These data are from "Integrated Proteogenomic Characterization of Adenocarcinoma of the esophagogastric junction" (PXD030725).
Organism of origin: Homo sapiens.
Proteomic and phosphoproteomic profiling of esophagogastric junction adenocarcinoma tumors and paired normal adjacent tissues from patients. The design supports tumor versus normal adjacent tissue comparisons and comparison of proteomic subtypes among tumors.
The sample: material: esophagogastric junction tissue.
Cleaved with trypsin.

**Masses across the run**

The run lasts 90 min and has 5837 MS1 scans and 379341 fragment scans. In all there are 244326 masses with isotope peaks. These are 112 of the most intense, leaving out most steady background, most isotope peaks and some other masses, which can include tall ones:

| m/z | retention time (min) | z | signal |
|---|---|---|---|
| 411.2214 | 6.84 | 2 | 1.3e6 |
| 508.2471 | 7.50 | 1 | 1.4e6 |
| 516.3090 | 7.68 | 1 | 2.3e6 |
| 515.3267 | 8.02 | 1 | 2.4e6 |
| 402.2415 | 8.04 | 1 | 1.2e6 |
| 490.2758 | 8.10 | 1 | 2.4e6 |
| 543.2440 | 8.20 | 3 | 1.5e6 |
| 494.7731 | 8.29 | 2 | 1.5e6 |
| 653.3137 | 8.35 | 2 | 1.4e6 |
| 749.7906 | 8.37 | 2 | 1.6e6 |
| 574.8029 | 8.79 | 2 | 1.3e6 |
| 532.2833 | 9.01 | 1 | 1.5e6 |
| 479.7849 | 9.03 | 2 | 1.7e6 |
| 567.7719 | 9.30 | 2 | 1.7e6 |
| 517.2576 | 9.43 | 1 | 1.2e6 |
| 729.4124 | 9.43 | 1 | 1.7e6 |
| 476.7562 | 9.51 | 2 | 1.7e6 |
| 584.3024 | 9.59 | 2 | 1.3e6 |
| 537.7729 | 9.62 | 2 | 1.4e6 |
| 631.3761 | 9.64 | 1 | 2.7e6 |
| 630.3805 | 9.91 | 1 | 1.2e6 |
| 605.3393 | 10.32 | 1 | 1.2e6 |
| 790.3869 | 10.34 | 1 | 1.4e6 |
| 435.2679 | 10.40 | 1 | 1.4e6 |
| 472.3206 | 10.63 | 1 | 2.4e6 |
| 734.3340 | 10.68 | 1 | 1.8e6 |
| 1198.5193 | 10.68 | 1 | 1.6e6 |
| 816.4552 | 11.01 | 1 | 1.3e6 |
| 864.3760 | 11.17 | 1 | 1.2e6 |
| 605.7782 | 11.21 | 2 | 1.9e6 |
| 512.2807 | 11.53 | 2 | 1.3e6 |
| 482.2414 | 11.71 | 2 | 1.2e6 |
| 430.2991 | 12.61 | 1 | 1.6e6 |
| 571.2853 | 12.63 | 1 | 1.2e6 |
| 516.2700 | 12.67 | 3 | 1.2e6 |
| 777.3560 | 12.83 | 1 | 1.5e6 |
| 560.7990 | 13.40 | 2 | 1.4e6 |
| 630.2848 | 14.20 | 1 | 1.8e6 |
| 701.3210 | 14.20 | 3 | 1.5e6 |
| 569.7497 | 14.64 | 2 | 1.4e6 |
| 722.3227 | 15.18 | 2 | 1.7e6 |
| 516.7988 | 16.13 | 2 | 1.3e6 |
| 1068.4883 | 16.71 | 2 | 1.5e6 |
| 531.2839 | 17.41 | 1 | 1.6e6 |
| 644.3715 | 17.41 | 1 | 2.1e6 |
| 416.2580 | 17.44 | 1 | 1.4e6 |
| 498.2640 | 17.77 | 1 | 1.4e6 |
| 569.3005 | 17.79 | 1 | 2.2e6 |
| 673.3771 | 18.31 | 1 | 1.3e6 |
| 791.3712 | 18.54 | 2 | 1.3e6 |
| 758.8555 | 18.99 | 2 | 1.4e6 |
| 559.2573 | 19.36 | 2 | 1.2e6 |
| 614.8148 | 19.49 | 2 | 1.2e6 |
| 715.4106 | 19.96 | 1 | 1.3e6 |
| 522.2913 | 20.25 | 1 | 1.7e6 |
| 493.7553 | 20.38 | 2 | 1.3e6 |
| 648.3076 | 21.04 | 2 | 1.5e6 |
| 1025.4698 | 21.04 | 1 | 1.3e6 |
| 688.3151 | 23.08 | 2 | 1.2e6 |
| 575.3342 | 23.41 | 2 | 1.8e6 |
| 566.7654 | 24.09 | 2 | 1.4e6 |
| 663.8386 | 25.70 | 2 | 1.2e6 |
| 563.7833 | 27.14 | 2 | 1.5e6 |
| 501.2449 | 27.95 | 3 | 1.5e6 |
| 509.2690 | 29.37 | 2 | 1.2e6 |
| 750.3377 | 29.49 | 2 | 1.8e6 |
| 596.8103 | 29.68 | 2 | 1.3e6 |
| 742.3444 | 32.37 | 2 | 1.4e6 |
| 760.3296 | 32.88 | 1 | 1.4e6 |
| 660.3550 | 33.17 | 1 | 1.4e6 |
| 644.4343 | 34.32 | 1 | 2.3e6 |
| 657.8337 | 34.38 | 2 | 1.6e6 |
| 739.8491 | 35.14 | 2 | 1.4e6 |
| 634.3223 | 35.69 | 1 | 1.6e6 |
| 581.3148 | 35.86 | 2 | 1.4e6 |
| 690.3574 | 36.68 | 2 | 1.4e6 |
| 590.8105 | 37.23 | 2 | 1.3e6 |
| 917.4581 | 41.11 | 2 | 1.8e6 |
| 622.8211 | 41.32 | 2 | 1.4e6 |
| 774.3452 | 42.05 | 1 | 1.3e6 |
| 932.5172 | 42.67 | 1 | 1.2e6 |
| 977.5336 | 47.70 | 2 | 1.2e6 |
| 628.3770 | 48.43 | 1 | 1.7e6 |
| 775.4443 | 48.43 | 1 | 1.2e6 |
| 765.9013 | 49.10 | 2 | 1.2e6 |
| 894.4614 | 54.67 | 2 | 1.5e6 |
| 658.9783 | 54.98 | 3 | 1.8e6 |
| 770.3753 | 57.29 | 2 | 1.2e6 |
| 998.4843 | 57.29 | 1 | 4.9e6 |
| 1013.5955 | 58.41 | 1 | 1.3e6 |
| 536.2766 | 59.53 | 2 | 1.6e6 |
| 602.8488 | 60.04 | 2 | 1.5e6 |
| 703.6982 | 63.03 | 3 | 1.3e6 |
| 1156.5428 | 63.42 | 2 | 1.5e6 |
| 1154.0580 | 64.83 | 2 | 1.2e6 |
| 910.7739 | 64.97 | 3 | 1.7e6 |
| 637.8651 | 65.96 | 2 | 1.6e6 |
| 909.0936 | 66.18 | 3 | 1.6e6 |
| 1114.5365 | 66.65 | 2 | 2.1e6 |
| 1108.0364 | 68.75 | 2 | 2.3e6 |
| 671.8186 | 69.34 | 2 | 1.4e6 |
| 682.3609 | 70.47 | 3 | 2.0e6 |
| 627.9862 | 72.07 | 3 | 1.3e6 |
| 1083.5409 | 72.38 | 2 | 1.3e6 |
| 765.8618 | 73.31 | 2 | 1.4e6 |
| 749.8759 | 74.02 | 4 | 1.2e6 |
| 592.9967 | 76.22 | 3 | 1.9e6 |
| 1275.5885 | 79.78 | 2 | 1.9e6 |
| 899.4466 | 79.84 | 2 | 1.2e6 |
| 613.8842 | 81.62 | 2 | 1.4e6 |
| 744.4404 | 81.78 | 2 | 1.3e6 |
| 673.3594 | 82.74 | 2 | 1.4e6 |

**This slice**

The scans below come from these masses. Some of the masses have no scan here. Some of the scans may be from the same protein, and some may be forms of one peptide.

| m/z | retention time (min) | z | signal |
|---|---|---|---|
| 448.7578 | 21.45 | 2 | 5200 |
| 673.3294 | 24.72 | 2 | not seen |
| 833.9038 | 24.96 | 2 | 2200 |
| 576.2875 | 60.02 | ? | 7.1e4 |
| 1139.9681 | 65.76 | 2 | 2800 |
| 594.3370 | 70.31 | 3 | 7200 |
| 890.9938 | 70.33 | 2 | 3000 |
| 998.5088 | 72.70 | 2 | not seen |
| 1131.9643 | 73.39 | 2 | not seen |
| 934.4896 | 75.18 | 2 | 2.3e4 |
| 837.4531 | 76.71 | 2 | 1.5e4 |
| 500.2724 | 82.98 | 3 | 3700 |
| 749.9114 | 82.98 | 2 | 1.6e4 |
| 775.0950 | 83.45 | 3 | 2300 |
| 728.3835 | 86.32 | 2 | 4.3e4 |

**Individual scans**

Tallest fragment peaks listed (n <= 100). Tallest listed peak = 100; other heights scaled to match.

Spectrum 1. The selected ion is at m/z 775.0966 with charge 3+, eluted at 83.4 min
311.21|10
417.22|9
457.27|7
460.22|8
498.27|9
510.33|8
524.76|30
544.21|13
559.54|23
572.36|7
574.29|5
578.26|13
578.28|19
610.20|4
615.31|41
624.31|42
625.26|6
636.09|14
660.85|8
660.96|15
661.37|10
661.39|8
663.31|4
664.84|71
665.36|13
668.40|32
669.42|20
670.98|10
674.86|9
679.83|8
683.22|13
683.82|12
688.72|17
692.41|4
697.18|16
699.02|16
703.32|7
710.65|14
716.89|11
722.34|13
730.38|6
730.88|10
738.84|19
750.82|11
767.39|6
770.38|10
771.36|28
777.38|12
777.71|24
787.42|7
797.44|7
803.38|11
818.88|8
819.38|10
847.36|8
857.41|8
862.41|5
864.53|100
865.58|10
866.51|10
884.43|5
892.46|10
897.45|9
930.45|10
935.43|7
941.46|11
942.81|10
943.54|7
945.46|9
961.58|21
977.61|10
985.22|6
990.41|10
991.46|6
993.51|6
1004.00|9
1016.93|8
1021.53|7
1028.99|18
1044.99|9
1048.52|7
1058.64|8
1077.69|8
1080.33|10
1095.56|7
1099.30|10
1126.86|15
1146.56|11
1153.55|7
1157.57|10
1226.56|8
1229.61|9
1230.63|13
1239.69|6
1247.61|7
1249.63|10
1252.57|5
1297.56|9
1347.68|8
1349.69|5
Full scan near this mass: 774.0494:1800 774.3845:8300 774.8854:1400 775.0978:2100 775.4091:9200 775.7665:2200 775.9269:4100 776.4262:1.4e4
Leading candidate: YARPEWMIVTVLPVPPLSVR
Probability correct: 0.70
Labelled peaks: 457.27 (y4-17), 615.31 (b10-18(2+)), 624.31 (b10(2+)), 664.84 (b11-18(2+)), 668.40 (y6), 730.38 (b12(2+)), 803.38 (b6), 864.53 (y8), 977.61 (y9), 1146.56 (b9), 1229.61 (b10-18), 1247.61 (b10)

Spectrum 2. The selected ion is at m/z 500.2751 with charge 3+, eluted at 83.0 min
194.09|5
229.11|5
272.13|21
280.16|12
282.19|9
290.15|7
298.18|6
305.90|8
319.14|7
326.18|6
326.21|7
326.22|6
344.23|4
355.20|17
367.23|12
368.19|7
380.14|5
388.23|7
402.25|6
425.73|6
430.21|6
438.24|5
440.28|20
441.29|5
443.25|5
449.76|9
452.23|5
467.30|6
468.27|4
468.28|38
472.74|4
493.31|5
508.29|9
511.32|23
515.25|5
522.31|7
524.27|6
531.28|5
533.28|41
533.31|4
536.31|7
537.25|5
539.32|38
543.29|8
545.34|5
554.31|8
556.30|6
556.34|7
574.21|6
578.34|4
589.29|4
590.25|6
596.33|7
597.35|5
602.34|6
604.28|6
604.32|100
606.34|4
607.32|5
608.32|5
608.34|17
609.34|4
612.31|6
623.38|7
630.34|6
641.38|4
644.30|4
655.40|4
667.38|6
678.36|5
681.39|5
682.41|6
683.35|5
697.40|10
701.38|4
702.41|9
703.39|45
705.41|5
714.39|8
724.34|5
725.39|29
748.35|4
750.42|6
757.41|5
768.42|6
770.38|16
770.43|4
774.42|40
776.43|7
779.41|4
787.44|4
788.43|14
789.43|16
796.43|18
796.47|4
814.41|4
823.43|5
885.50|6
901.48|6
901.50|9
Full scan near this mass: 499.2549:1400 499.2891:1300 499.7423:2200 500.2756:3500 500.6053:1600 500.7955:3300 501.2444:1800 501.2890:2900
Leading candidate: PLSGLAWAVAMINR
Probability correct: 0.99
Labelled peaks: 272.13 (y2-17), 280.16 (b3-18), 298.18 (b3), 355.20 (b4), 402.25 (y3), 430.21 (int AMIN), 440.28 (a5), 468.28 (b5), 511.32 (a6), 533.28 (y4), 539.32 (b6), 604.32 (y5), 697.40 (a7), 701.38 (y13(2+)), 703.39 (y6), 725.39 (b7), 757.41 (y7-17), 774.42 (y7), 796.43 (b8)

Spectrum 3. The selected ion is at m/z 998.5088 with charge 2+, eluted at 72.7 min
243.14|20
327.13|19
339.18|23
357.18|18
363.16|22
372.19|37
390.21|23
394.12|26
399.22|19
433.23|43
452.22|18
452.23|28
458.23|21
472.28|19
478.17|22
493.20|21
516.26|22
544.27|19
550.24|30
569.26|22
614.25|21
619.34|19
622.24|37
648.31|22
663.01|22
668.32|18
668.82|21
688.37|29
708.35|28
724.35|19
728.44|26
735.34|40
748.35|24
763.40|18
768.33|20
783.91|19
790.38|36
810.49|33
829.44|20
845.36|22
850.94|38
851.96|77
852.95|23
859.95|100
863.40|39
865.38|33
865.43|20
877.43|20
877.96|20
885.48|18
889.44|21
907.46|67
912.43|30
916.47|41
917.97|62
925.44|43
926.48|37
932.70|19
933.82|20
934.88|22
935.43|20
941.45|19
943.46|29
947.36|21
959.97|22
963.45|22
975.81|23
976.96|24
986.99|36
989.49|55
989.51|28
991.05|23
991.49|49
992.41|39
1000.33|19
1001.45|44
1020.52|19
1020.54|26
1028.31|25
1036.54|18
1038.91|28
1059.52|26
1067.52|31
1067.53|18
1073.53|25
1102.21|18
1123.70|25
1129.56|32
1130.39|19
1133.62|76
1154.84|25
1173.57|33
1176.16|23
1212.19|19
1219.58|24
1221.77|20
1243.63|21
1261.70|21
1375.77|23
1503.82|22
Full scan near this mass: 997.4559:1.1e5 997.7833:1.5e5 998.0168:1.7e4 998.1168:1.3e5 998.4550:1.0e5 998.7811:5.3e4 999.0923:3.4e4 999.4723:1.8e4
Leading candidate: SHINPTGTVLLQLENTMQ
Probability correct: 0.90
Labelled peaks: 357.18 (int LEN), 452.23 (b4), 493.20 (y4), 622.24 (y5), 735.34 (y6), 790.38 (b8-18), 850.94 (b16-18(2+)), 859.95 (b16(2+)), 863.40 (y7), 889.44 (b9-18), 907.46 (b9), 916.47 (b17-18(2+)), 989.51 (p-18(2+)), 1020.54 (b10), 1133.62 (b11), 1261.70 (b12), 1503.82 (b14)

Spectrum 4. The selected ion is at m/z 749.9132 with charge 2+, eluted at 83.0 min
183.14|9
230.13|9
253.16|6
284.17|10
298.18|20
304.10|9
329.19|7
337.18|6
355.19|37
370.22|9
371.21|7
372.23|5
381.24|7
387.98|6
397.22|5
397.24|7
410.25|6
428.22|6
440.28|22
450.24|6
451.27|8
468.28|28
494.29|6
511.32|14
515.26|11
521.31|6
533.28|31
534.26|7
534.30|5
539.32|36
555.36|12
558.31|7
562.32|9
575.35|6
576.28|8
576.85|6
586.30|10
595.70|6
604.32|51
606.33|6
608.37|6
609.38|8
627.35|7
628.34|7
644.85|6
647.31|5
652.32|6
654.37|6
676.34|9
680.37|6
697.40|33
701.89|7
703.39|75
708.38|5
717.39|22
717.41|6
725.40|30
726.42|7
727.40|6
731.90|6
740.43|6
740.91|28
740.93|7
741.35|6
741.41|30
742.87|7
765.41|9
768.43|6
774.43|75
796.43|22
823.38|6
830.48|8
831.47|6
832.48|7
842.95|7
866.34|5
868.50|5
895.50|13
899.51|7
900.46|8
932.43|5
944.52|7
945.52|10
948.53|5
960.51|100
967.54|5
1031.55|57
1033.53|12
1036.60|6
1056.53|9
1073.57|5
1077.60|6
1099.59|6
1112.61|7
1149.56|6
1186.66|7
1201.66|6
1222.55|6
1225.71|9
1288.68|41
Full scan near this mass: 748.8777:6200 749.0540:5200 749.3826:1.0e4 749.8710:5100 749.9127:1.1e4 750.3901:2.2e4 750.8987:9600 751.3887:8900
Same neutral mass as scan 2, at another charge and at about the same time. Recurring here: that scan's b5, b6, b7, b8, y4, y5, y6 and y7.
Leading candidate: PLSGLAWAVAMINR
Probability correct: 0.99
Labelled peaks: 298.18 (b3), 337.18 (b4-18), 355.19 (b4), 371.21 (int LAW), 440.28 (a5), 468.28 (b5), 521.31 (b6-18), 533.28 (y4), 539.32 (b6), 604.32 (y5), 644.85 (y12(2+)), 697.40 (a7), 703.39 (y6), 725.40 (b7), 740.91 (p-18(2+)), 741.41 (p-17(2+)), 774.43 (y7), 796.43 (b8), 895.50 (b9), 948.53 (b10-18), 960.51 (y8), 1031.55 (y9), 1201.66 (y11), 1288.68 (y12)

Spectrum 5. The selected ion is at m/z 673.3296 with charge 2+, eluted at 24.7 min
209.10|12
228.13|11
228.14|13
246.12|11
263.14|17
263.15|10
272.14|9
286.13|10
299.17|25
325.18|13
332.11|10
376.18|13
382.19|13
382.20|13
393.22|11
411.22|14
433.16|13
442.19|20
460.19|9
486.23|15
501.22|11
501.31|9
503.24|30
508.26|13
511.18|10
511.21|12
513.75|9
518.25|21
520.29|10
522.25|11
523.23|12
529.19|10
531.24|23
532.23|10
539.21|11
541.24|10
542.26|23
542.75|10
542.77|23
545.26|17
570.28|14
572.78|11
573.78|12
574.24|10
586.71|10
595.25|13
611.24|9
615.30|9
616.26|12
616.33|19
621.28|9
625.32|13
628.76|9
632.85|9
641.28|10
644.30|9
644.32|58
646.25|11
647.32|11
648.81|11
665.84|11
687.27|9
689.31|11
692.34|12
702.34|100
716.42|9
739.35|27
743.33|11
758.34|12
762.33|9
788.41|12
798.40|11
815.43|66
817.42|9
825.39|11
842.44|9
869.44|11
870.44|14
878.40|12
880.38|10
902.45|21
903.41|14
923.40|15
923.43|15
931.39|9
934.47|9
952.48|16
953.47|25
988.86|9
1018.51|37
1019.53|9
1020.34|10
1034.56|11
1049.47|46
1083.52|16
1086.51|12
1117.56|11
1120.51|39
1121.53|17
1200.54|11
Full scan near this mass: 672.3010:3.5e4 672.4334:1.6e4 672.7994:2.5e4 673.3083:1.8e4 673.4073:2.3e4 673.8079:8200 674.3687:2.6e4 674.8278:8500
Leading candidate: VYMHLPQTDNK
Probability correct: 0.98
Labelled peaks: 263.14 (b2), 376.18 (y3), 442.19 (int PQTD), 503.24 (a4), 531.24 (b4), 542.26 (y9(2+)), 542.77 (y9(2+) isotope), 616.33 (a5), 644.32 (b5), 702.34 (y6), 798.40 (y7-17), 815.43 (y7), 869.44 (b7), 934.47 (y8-18), 952.48 (y8), 1083.52 (y9)

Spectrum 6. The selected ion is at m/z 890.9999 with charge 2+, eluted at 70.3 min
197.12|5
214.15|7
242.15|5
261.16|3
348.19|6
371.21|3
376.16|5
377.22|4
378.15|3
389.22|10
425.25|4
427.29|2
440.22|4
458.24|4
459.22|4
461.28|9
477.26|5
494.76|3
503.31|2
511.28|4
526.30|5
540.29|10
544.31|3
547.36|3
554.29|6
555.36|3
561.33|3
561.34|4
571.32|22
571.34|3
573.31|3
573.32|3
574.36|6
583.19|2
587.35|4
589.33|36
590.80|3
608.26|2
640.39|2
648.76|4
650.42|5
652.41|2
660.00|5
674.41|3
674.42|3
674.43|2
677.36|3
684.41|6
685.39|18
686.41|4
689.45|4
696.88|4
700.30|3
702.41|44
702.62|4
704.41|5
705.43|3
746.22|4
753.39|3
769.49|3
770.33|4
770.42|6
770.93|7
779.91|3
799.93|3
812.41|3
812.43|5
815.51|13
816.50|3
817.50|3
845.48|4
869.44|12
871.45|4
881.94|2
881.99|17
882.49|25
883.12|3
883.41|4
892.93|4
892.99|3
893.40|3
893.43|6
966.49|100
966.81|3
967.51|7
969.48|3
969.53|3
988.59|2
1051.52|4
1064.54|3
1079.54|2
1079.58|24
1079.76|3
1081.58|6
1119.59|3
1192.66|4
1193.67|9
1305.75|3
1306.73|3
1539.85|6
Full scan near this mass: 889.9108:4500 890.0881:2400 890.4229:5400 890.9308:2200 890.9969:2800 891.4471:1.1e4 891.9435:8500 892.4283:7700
Leading candidate: QIFSLIIPGHINC(cam)IR
Probability correct: 0.99
Labelled peaks: 214.15 (a2), 242.15 (b2), 261.16 (int IF), 348.19 (int IFS), 371.21 (b3-18), 389.22 (b3), 427.29 (int SLII), 458.24 (b4-18), 459.22 (b4-17), 461.28 (int IFSL), 540.29 (y9(2+)), 561.34 (a5), 571.32 (b5-18), 589.33 (b5), 684.41 (b6-18), 685.39 (b6-17), 702.41 (b6), 770.42 (y13(2+)), 770.93 (y13(2+) isotope), 812.43 (y6), 815.51 (b7), 869.44 (y7), 881.99 (p-18(2+)), 882.49 (p-17(2+)), 966.49 (y8), 1079.58 (y9), 1192.66 (y10), 1305.75 (y11), 1539.85 (y13)

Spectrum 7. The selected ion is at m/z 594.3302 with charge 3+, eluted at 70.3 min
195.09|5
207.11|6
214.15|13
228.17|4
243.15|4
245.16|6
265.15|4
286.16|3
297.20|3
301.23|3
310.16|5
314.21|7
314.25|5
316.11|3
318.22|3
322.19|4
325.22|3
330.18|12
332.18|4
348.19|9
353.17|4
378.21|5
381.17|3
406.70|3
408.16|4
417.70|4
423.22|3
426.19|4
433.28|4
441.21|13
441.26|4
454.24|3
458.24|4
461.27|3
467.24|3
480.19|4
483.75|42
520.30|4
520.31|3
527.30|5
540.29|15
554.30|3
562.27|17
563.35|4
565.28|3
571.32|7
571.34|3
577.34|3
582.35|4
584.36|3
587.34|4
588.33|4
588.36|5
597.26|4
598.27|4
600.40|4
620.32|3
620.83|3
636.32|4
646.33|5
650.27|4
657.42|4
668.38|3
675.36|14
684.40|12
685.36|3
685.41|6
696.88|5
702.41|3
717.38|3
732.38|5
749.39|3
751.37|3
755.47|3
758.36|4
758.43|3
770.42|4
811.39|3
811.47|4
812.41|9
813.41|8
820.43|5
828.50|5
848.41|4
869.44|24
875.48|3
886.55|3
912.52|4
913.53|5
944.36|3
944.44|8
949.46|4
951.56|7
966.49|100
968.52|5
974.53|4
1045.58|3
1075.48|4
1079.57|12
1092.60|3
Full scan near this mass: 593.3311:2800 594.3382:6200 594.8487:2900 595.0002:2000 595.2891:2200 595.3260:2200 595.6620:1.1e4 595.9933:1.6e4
Same neutral mass as scan 6, at another charge and at about the same time. The peaks in common include that scan's b6, y6, y7, y8, y9, y9(2+) and y13(2+).
Leading candidate: QIFSLIIPGHINC(cam)IR
Probability correct: 0.99
Labelled peaks: 195.09 (int GH), 214.15 (a2), 314.21 (int SLI), 330.18 (int IFS-18), 348.19 (int IFS), 458.24 (b4-18), 483.75 (y8(2+)), 540.29 (y9(2+)), 562.27 (y4), 571.32 (b5-18), 588.33 (p-18(3+)), 675.36 (y5), 684.40 (b6-18), 696.88 (y12(2+)), 702.41 (b6), 770.42 (y13(2+)), 812.41 (y6), 869.44 (y7), 949.46 (y8-17), 951.56 (b9-18), 966.49 (y8), 1079.57 (y9)

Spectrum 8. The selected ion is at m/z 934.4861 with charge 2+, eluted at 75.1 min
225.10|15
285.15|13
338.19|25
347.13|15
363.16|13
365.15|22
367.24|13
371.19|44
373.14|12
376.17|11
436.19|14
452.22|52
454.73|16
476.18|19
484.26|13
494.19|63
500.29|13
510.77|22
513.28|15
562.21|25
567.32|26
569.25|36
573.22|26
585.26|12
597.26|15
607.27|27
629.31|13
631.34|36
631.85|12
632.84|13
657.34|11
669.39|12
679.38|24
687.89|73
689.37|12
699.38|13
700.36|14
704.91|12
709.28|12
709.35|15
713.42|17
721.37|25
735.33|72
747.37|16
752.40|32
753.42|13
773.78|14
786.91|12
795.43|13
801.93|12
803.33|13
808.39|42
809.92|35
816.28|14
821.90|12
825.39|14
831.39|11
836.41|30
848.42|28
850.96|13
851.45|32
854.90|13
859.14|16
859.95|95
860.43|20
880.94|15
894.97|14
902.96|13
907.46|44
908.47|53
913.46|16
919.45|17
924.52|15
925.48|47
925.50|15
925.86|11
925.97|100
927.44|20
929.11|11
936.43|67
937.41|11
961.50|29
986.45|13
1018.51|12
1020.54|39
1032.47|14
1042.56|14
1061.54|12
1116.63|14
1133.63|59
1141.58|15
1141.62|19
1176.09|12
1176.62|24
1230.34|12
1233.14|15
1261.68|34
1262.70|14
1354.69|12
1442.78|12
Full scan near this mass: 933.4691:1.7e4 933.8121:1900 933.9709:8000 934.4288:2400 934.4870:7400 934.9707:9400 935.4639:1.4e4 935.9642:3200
Against scan 3, this peptide measures about 128.05 Da lighter. The peaks in common include scan 3's b4, b9, b10, b11, b12 and b16(2+). Moved by the same mass: that scan's y5 to 494.19 (y4 here).
Leading candidate: SHINPTGTVLLQLENTM
Probability correct: 0.99
Labelled peaks: 225.10 (b2), 338.19 (b3), 347.13 (y3-18), 365.15 (y3), 371.19 (int QLE), 452.22 (b4), 476.18 (y4-18), 494.19 (y4), 510.77 (b10(2+)), 567.32 (b11(2+)), 607.27 (y5), 631.34 (b12(2+)), 679.38 (b13-17(2+)), 687.89 (b13(2+)), 735.33 (y6), 752.40 (b14(2+)), 808.39 (b8), 831.39 (y7-17), 848.42 (y7), 850.96 (b16-18(2+)), 851.45 (b16-17(2+)), 859.95 (b16(2+)), 907.46 (b9), 925.48 (p-18(2+)), 925.97 (p-17(2+)), 961.50 (y8), 1020.54 (b10), 1042.56 (y9-18), 1133.63 (b11), 1261.68 (b12)

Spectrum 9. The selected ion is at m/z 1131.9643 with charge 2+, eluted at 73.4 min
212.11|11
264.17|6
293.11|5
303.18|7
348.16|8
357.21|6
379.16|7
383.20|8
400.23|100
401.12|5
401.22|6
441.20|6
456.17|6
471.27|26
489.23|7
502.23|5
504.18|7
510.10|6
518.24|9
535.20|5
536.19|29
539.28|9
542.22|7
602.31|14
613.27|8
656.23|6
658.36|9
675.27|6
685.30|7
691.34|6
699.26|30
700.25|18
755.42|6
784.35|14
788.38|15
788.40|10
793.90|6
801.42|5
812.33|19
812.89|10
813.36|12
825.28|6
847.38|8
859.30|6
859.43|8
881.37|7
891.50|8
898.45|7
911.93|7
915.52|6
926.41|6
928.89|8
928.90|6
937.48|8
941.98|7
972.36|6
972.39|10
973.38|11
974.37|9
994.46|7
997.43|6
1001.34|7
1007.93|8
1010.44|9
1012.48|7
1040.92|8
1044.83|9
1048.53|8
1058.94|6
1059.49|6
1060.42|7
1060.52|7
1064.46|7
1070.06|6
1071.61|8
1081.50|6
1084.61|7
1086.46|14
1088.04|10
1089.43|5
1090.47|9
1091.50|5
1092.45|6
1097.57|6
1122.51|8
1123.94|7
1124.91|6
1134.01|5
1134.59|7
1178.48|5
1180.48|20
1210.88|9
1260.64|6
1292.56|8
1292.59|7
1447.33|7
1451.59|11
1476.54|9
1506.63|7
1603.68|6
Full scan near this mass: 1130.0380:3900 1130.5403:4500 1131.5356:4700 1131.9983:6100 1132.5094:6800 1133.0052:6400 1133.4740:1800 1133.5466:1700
Leading candidate: DAGYEYLC(cam)IDDC(cam)WMAPQR
Probability correct: 0.99
Labelled peaks: 303.18 (y2), 383.20 (y3-17), 400.23 (y3), 471.27 (y4), 502.23 (int LC(cam)ID), 504.18 (int C(cam)IDD), 536.19 (b5), 602.31 (y5), 699.26 (b6), 784.35 (a7), 788.38 (y6), 812.33 (b7), 928.89 (y14(2+)), 972.39 (b8), 1010.44 (y15(2+)), 1178.48 (y9), 1451.59 (y11)

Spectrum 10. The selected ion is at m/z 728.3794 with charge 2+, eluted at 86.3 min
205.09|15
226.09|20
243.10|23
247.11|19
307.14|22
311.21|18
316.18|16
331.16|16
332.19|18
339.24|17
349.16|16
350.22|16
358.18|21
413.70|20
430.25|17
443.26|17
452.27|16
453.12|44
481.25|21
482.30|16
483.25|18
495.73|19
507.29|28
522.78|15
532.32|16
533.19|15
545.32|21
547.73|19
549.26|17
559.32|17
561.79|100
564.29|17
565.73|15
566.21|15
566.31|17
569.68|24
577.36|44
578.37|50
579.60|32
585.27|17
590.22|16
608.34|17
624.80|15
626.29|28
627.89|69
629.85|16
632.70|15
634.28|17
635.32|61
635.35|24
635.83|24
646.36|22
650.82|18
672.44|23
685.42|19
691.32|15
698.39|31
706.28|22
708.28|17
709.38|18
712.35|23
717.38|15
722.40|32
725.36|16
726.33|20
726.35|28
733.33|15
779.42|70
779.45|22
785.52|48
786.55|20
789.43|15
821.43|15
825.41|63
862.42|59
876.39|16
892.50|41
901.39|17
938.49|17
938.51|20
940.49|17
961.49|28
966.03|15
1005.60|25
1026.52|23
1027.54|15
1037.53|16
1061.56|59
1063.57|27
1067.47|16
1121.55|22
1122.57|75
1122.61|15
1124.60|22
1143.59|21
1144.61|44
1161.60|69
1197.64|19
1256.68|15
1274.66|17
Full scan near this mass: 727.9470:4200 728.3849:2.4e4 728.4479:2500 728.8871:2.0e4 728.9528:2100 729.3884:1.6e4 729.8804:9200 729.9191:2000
Leading candidate: VSFPSLVC(cam)FLMR
Probability correct: 0.90
Labelled peaks: 561.79 (y9(2+)), 566.31 (y4), 635.32 (y10(2+)), 726.35 (y5), 825.41 (y6), 938.49 (y7), 1037.53 (b9), 1122.57 (y9)

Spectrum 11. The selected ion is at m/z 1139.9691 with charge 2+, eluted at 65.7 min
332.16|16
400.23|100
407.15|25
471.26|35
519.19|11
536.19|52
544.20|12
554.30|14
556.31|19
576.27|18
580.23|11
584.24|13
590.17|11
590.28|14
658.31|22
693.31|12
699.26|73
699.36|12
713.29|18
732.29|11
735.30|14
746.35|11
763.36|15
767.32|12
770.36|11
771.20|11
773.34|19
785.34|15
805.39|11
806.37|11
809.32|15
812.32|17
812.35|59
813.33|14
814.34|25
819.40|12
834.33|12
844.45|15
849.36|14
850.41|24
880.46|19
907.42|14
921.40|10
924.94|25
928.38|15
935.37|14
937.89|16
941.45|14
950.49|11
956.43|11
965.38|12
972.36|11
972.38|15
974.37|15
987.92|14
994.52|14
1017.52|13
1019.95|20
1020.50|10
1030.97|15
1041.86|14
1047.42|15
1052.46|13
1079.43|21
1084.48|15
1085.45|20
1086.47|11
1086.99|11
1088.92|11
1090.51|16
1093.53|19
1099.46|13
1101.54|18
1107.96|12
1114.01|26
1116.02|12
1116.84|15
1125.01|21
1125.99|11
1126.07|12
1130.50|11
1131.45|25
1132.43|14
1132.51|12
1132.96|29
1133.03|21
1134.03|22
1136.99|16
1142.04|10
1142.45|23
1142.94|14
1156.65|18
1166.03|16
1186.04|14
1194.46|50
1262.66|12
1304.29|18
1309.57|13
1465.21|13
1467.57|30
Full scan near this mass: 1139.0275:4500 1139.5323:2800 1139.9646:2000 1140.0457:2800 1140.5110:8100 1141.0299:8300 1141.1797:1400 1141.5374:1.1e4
Against scan 9, the neutral mass is about 16.01 Da heavier. Shared peaks include scan 9's b5, b6, b7, b8, y3 and y4. Shifted by that mass: that scan's y9 to 1194.46.
Leading candidate: DAGYEYLC(cam)IDDC(cam)WM(ox)APQR
Probability correct: 0.99
Labelled peaks: 400.23 (y3), 407.15 (b4), 471.26 (y4), 536.19 (b5), 554.30 (y5-64), 699.26 (b6), 812.35 (b7), 928.38 (y14-17(2+)), 972.38 (b8), 1079.43 (y8), 1085.45 (b9), 1107.96 (p-64(2+)), 1131.45 (p-17(2+)), 1194.46 (y9), 1467.57 (y11)

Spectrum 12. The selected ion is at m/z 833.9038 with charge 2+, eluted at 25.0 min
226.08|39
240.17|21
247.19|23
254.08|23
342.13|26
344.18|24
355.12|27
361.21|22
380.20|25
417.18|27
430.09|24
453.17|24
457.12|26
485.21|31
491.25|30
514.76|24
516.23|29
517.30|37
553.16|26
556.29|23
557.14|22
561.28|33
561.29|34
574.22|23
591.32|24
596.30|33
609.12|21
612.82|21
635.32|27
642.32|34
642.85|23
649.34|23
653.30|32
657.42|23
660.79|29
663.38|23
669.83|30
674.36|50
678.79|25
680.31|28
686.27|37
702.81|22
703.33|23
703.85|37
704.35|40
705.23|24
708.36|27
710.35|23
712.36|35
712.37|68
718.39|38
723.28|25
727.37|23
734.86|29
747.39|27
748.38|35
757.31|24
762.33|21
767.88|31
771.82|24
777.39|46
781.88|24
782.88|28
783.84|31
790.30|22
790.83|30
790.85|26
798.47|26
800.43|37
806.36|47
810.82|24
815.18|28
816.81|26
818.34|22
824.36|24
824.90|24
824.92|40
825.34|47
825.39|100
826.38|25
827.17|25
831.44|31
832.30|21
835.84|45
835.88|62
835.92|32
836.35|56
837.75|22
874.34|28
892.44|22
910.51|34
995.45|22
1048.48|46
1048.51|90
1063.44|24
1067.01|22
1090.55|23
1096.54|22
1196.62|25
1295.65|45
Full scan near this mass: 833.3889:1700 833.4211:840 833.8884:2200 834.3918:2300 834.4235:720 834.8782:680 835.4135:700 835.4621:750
Leading candidate: no reliable match

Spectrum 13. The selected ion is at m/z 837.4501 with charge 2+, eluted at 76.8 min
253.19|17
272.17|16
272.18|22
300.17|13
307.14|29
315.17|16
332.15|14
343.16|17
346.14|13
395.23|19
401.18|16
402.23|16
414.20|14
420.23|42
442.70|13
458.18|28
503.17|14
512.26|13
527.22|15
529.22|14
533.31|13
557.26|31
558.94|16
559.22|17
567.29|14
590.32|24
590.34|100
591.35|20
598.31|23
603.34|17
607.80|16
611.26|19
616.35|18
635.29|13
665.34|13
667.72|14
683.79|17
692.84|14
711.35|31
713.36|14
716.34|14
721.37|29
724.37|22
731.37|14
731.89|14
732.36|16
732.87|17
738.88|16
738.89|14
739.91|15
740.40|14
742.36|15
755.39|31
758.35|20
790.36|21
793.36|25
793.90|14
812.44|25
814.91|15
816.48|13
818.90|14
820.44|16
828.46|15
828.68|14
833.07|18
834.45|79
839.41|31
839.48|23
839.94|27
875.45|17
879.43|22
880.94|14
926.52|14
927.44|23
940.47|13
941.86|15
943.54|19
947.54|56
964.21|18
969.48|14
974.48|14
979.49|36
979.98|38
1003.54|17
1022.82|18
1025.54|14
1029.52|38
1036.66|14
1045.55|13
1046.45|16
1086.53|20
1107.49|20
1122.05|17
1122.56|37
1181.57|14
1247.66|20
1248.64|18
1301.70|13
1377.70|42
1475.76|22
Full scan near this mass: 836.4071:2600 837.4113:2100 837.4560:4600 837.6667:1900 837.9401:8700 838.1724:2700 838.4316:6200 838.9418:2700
Leading candidate: VVVENGELIMGILC(cam)K
Probability correct: 0.99
Labelled peaks: 307.14 (y2), 343.16 (int VEN), 414.20 (int NGEL), 420.23 (y3), 533.31 (y4), 590.34 (y5), 598.31 (b6), 721.37 (y6), 828.46 (p-18(2+)), 834.45 (y7), 947.54 (y8), 1247.66 (y11), 1475.76 (y13)

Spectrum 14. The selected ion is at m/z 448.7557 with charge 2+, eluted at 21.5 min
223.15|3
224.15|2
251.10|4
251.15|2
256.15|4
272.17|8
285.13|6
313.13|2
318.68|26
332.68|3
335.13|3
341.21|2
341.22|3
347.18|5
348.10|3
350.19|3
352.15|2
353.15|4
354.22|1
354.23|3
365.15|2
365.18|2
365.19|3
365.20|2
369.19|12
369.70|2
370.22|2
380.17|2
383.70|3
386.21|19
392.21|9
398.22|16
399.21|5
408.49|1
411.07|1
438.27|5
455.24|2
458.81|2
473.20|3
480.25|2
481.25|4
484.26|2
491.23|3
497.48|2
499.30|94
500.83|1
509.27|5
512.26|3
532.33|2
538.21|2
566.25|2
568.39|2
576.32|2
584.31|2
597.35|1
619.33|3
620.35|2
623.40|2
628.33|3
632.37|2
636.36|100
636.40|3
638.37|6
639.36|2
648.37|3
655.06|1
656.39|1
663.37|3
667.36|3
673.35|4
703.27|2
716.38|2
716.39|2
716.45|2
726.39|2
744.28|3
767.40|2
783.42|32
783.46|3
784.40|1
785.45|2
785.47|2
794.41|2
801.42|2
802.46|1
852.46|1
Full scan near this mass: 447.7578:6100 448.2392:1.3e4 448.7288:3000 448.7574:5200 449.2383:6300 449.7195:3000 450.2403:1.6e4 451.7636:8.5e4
Leading candidate: IFHINPR
Probability correct: 0.98
Labelled peaks: 251.15 (int HI), 256.15 (b4(2+)), 272.17 (y2), 285.13 (int FH), 318.68 (y5(2+)), 365.19 (int HIN), 369.19 (y3-17), 370.22 (a3), 386.21 (y3), 392.21 (y6(2+)), 398.22 (b3), 499.30 (y4), 512.26 (int FHIN), 619.33 (y5-17), 636.36 (y5), 783.42 (y6)

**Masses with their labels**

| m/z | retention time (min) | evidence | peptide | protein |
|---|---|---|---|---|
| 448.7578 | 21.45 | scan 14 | IFHINPR | POLR2A |
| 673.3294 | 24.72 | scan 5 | VYMHLPQTDNK | POLR2A |
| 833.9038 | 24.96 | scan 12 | unassigned | - |
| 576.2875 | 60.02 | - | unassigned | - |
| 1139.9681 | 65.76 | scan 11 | DAGYEYLC(cam)IDDC(cam)WM(ox)APQR | GLA |
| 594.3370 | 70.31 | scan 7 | QIFSLIIPGHINC(cam)IR | POLR2A |
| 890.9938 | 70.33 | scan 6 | QIFSLIIPGHINC(cam)IR | POLR2A |
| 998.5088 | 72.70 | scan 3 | SHINPTGTVLLQLENTMQ | GLA |
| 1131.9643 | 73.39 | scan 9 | DAGYEYLC(cam)IDDC(cam)WMAPQR | GLA |
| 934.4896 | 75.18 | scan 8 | SHINPTGTVLLQLENTM | GLA |
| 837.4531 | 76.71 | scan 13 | VVVENGELIMGILC(cam)K | POLR2A |
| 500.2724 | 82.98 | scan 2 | PLSGLAWAVAMINR | GLA |
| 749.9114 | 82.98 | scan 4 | PLSGLAWAVAMINR | GLA |
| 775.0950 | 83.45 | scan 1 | YARPEWMIVTVLPVPPLSVR (uncertain) | POLR2A, if the peptide is right |
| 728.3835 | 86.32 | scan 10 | VSFPSLVC(cam)FLMR | CAPN13 |

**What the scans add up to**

- Scans 2, 3, 4, 8, 9 and 11: 4 peptides of Alpha-galactosidase A (GLA, P06280). These scans cover residues 83-100, 343-356 and 405-422 of its 429 residues.
- Scans 5, 6, 7, 13 and 14: 4 peptides of DNA-directed RNA polymerase II subunit RPB1 (POLR2A, P24928). These scans cover residues 590-604, 628-642, 993-999 and 1307-1317 of its 1970 residues. Scan 1 may belong here too.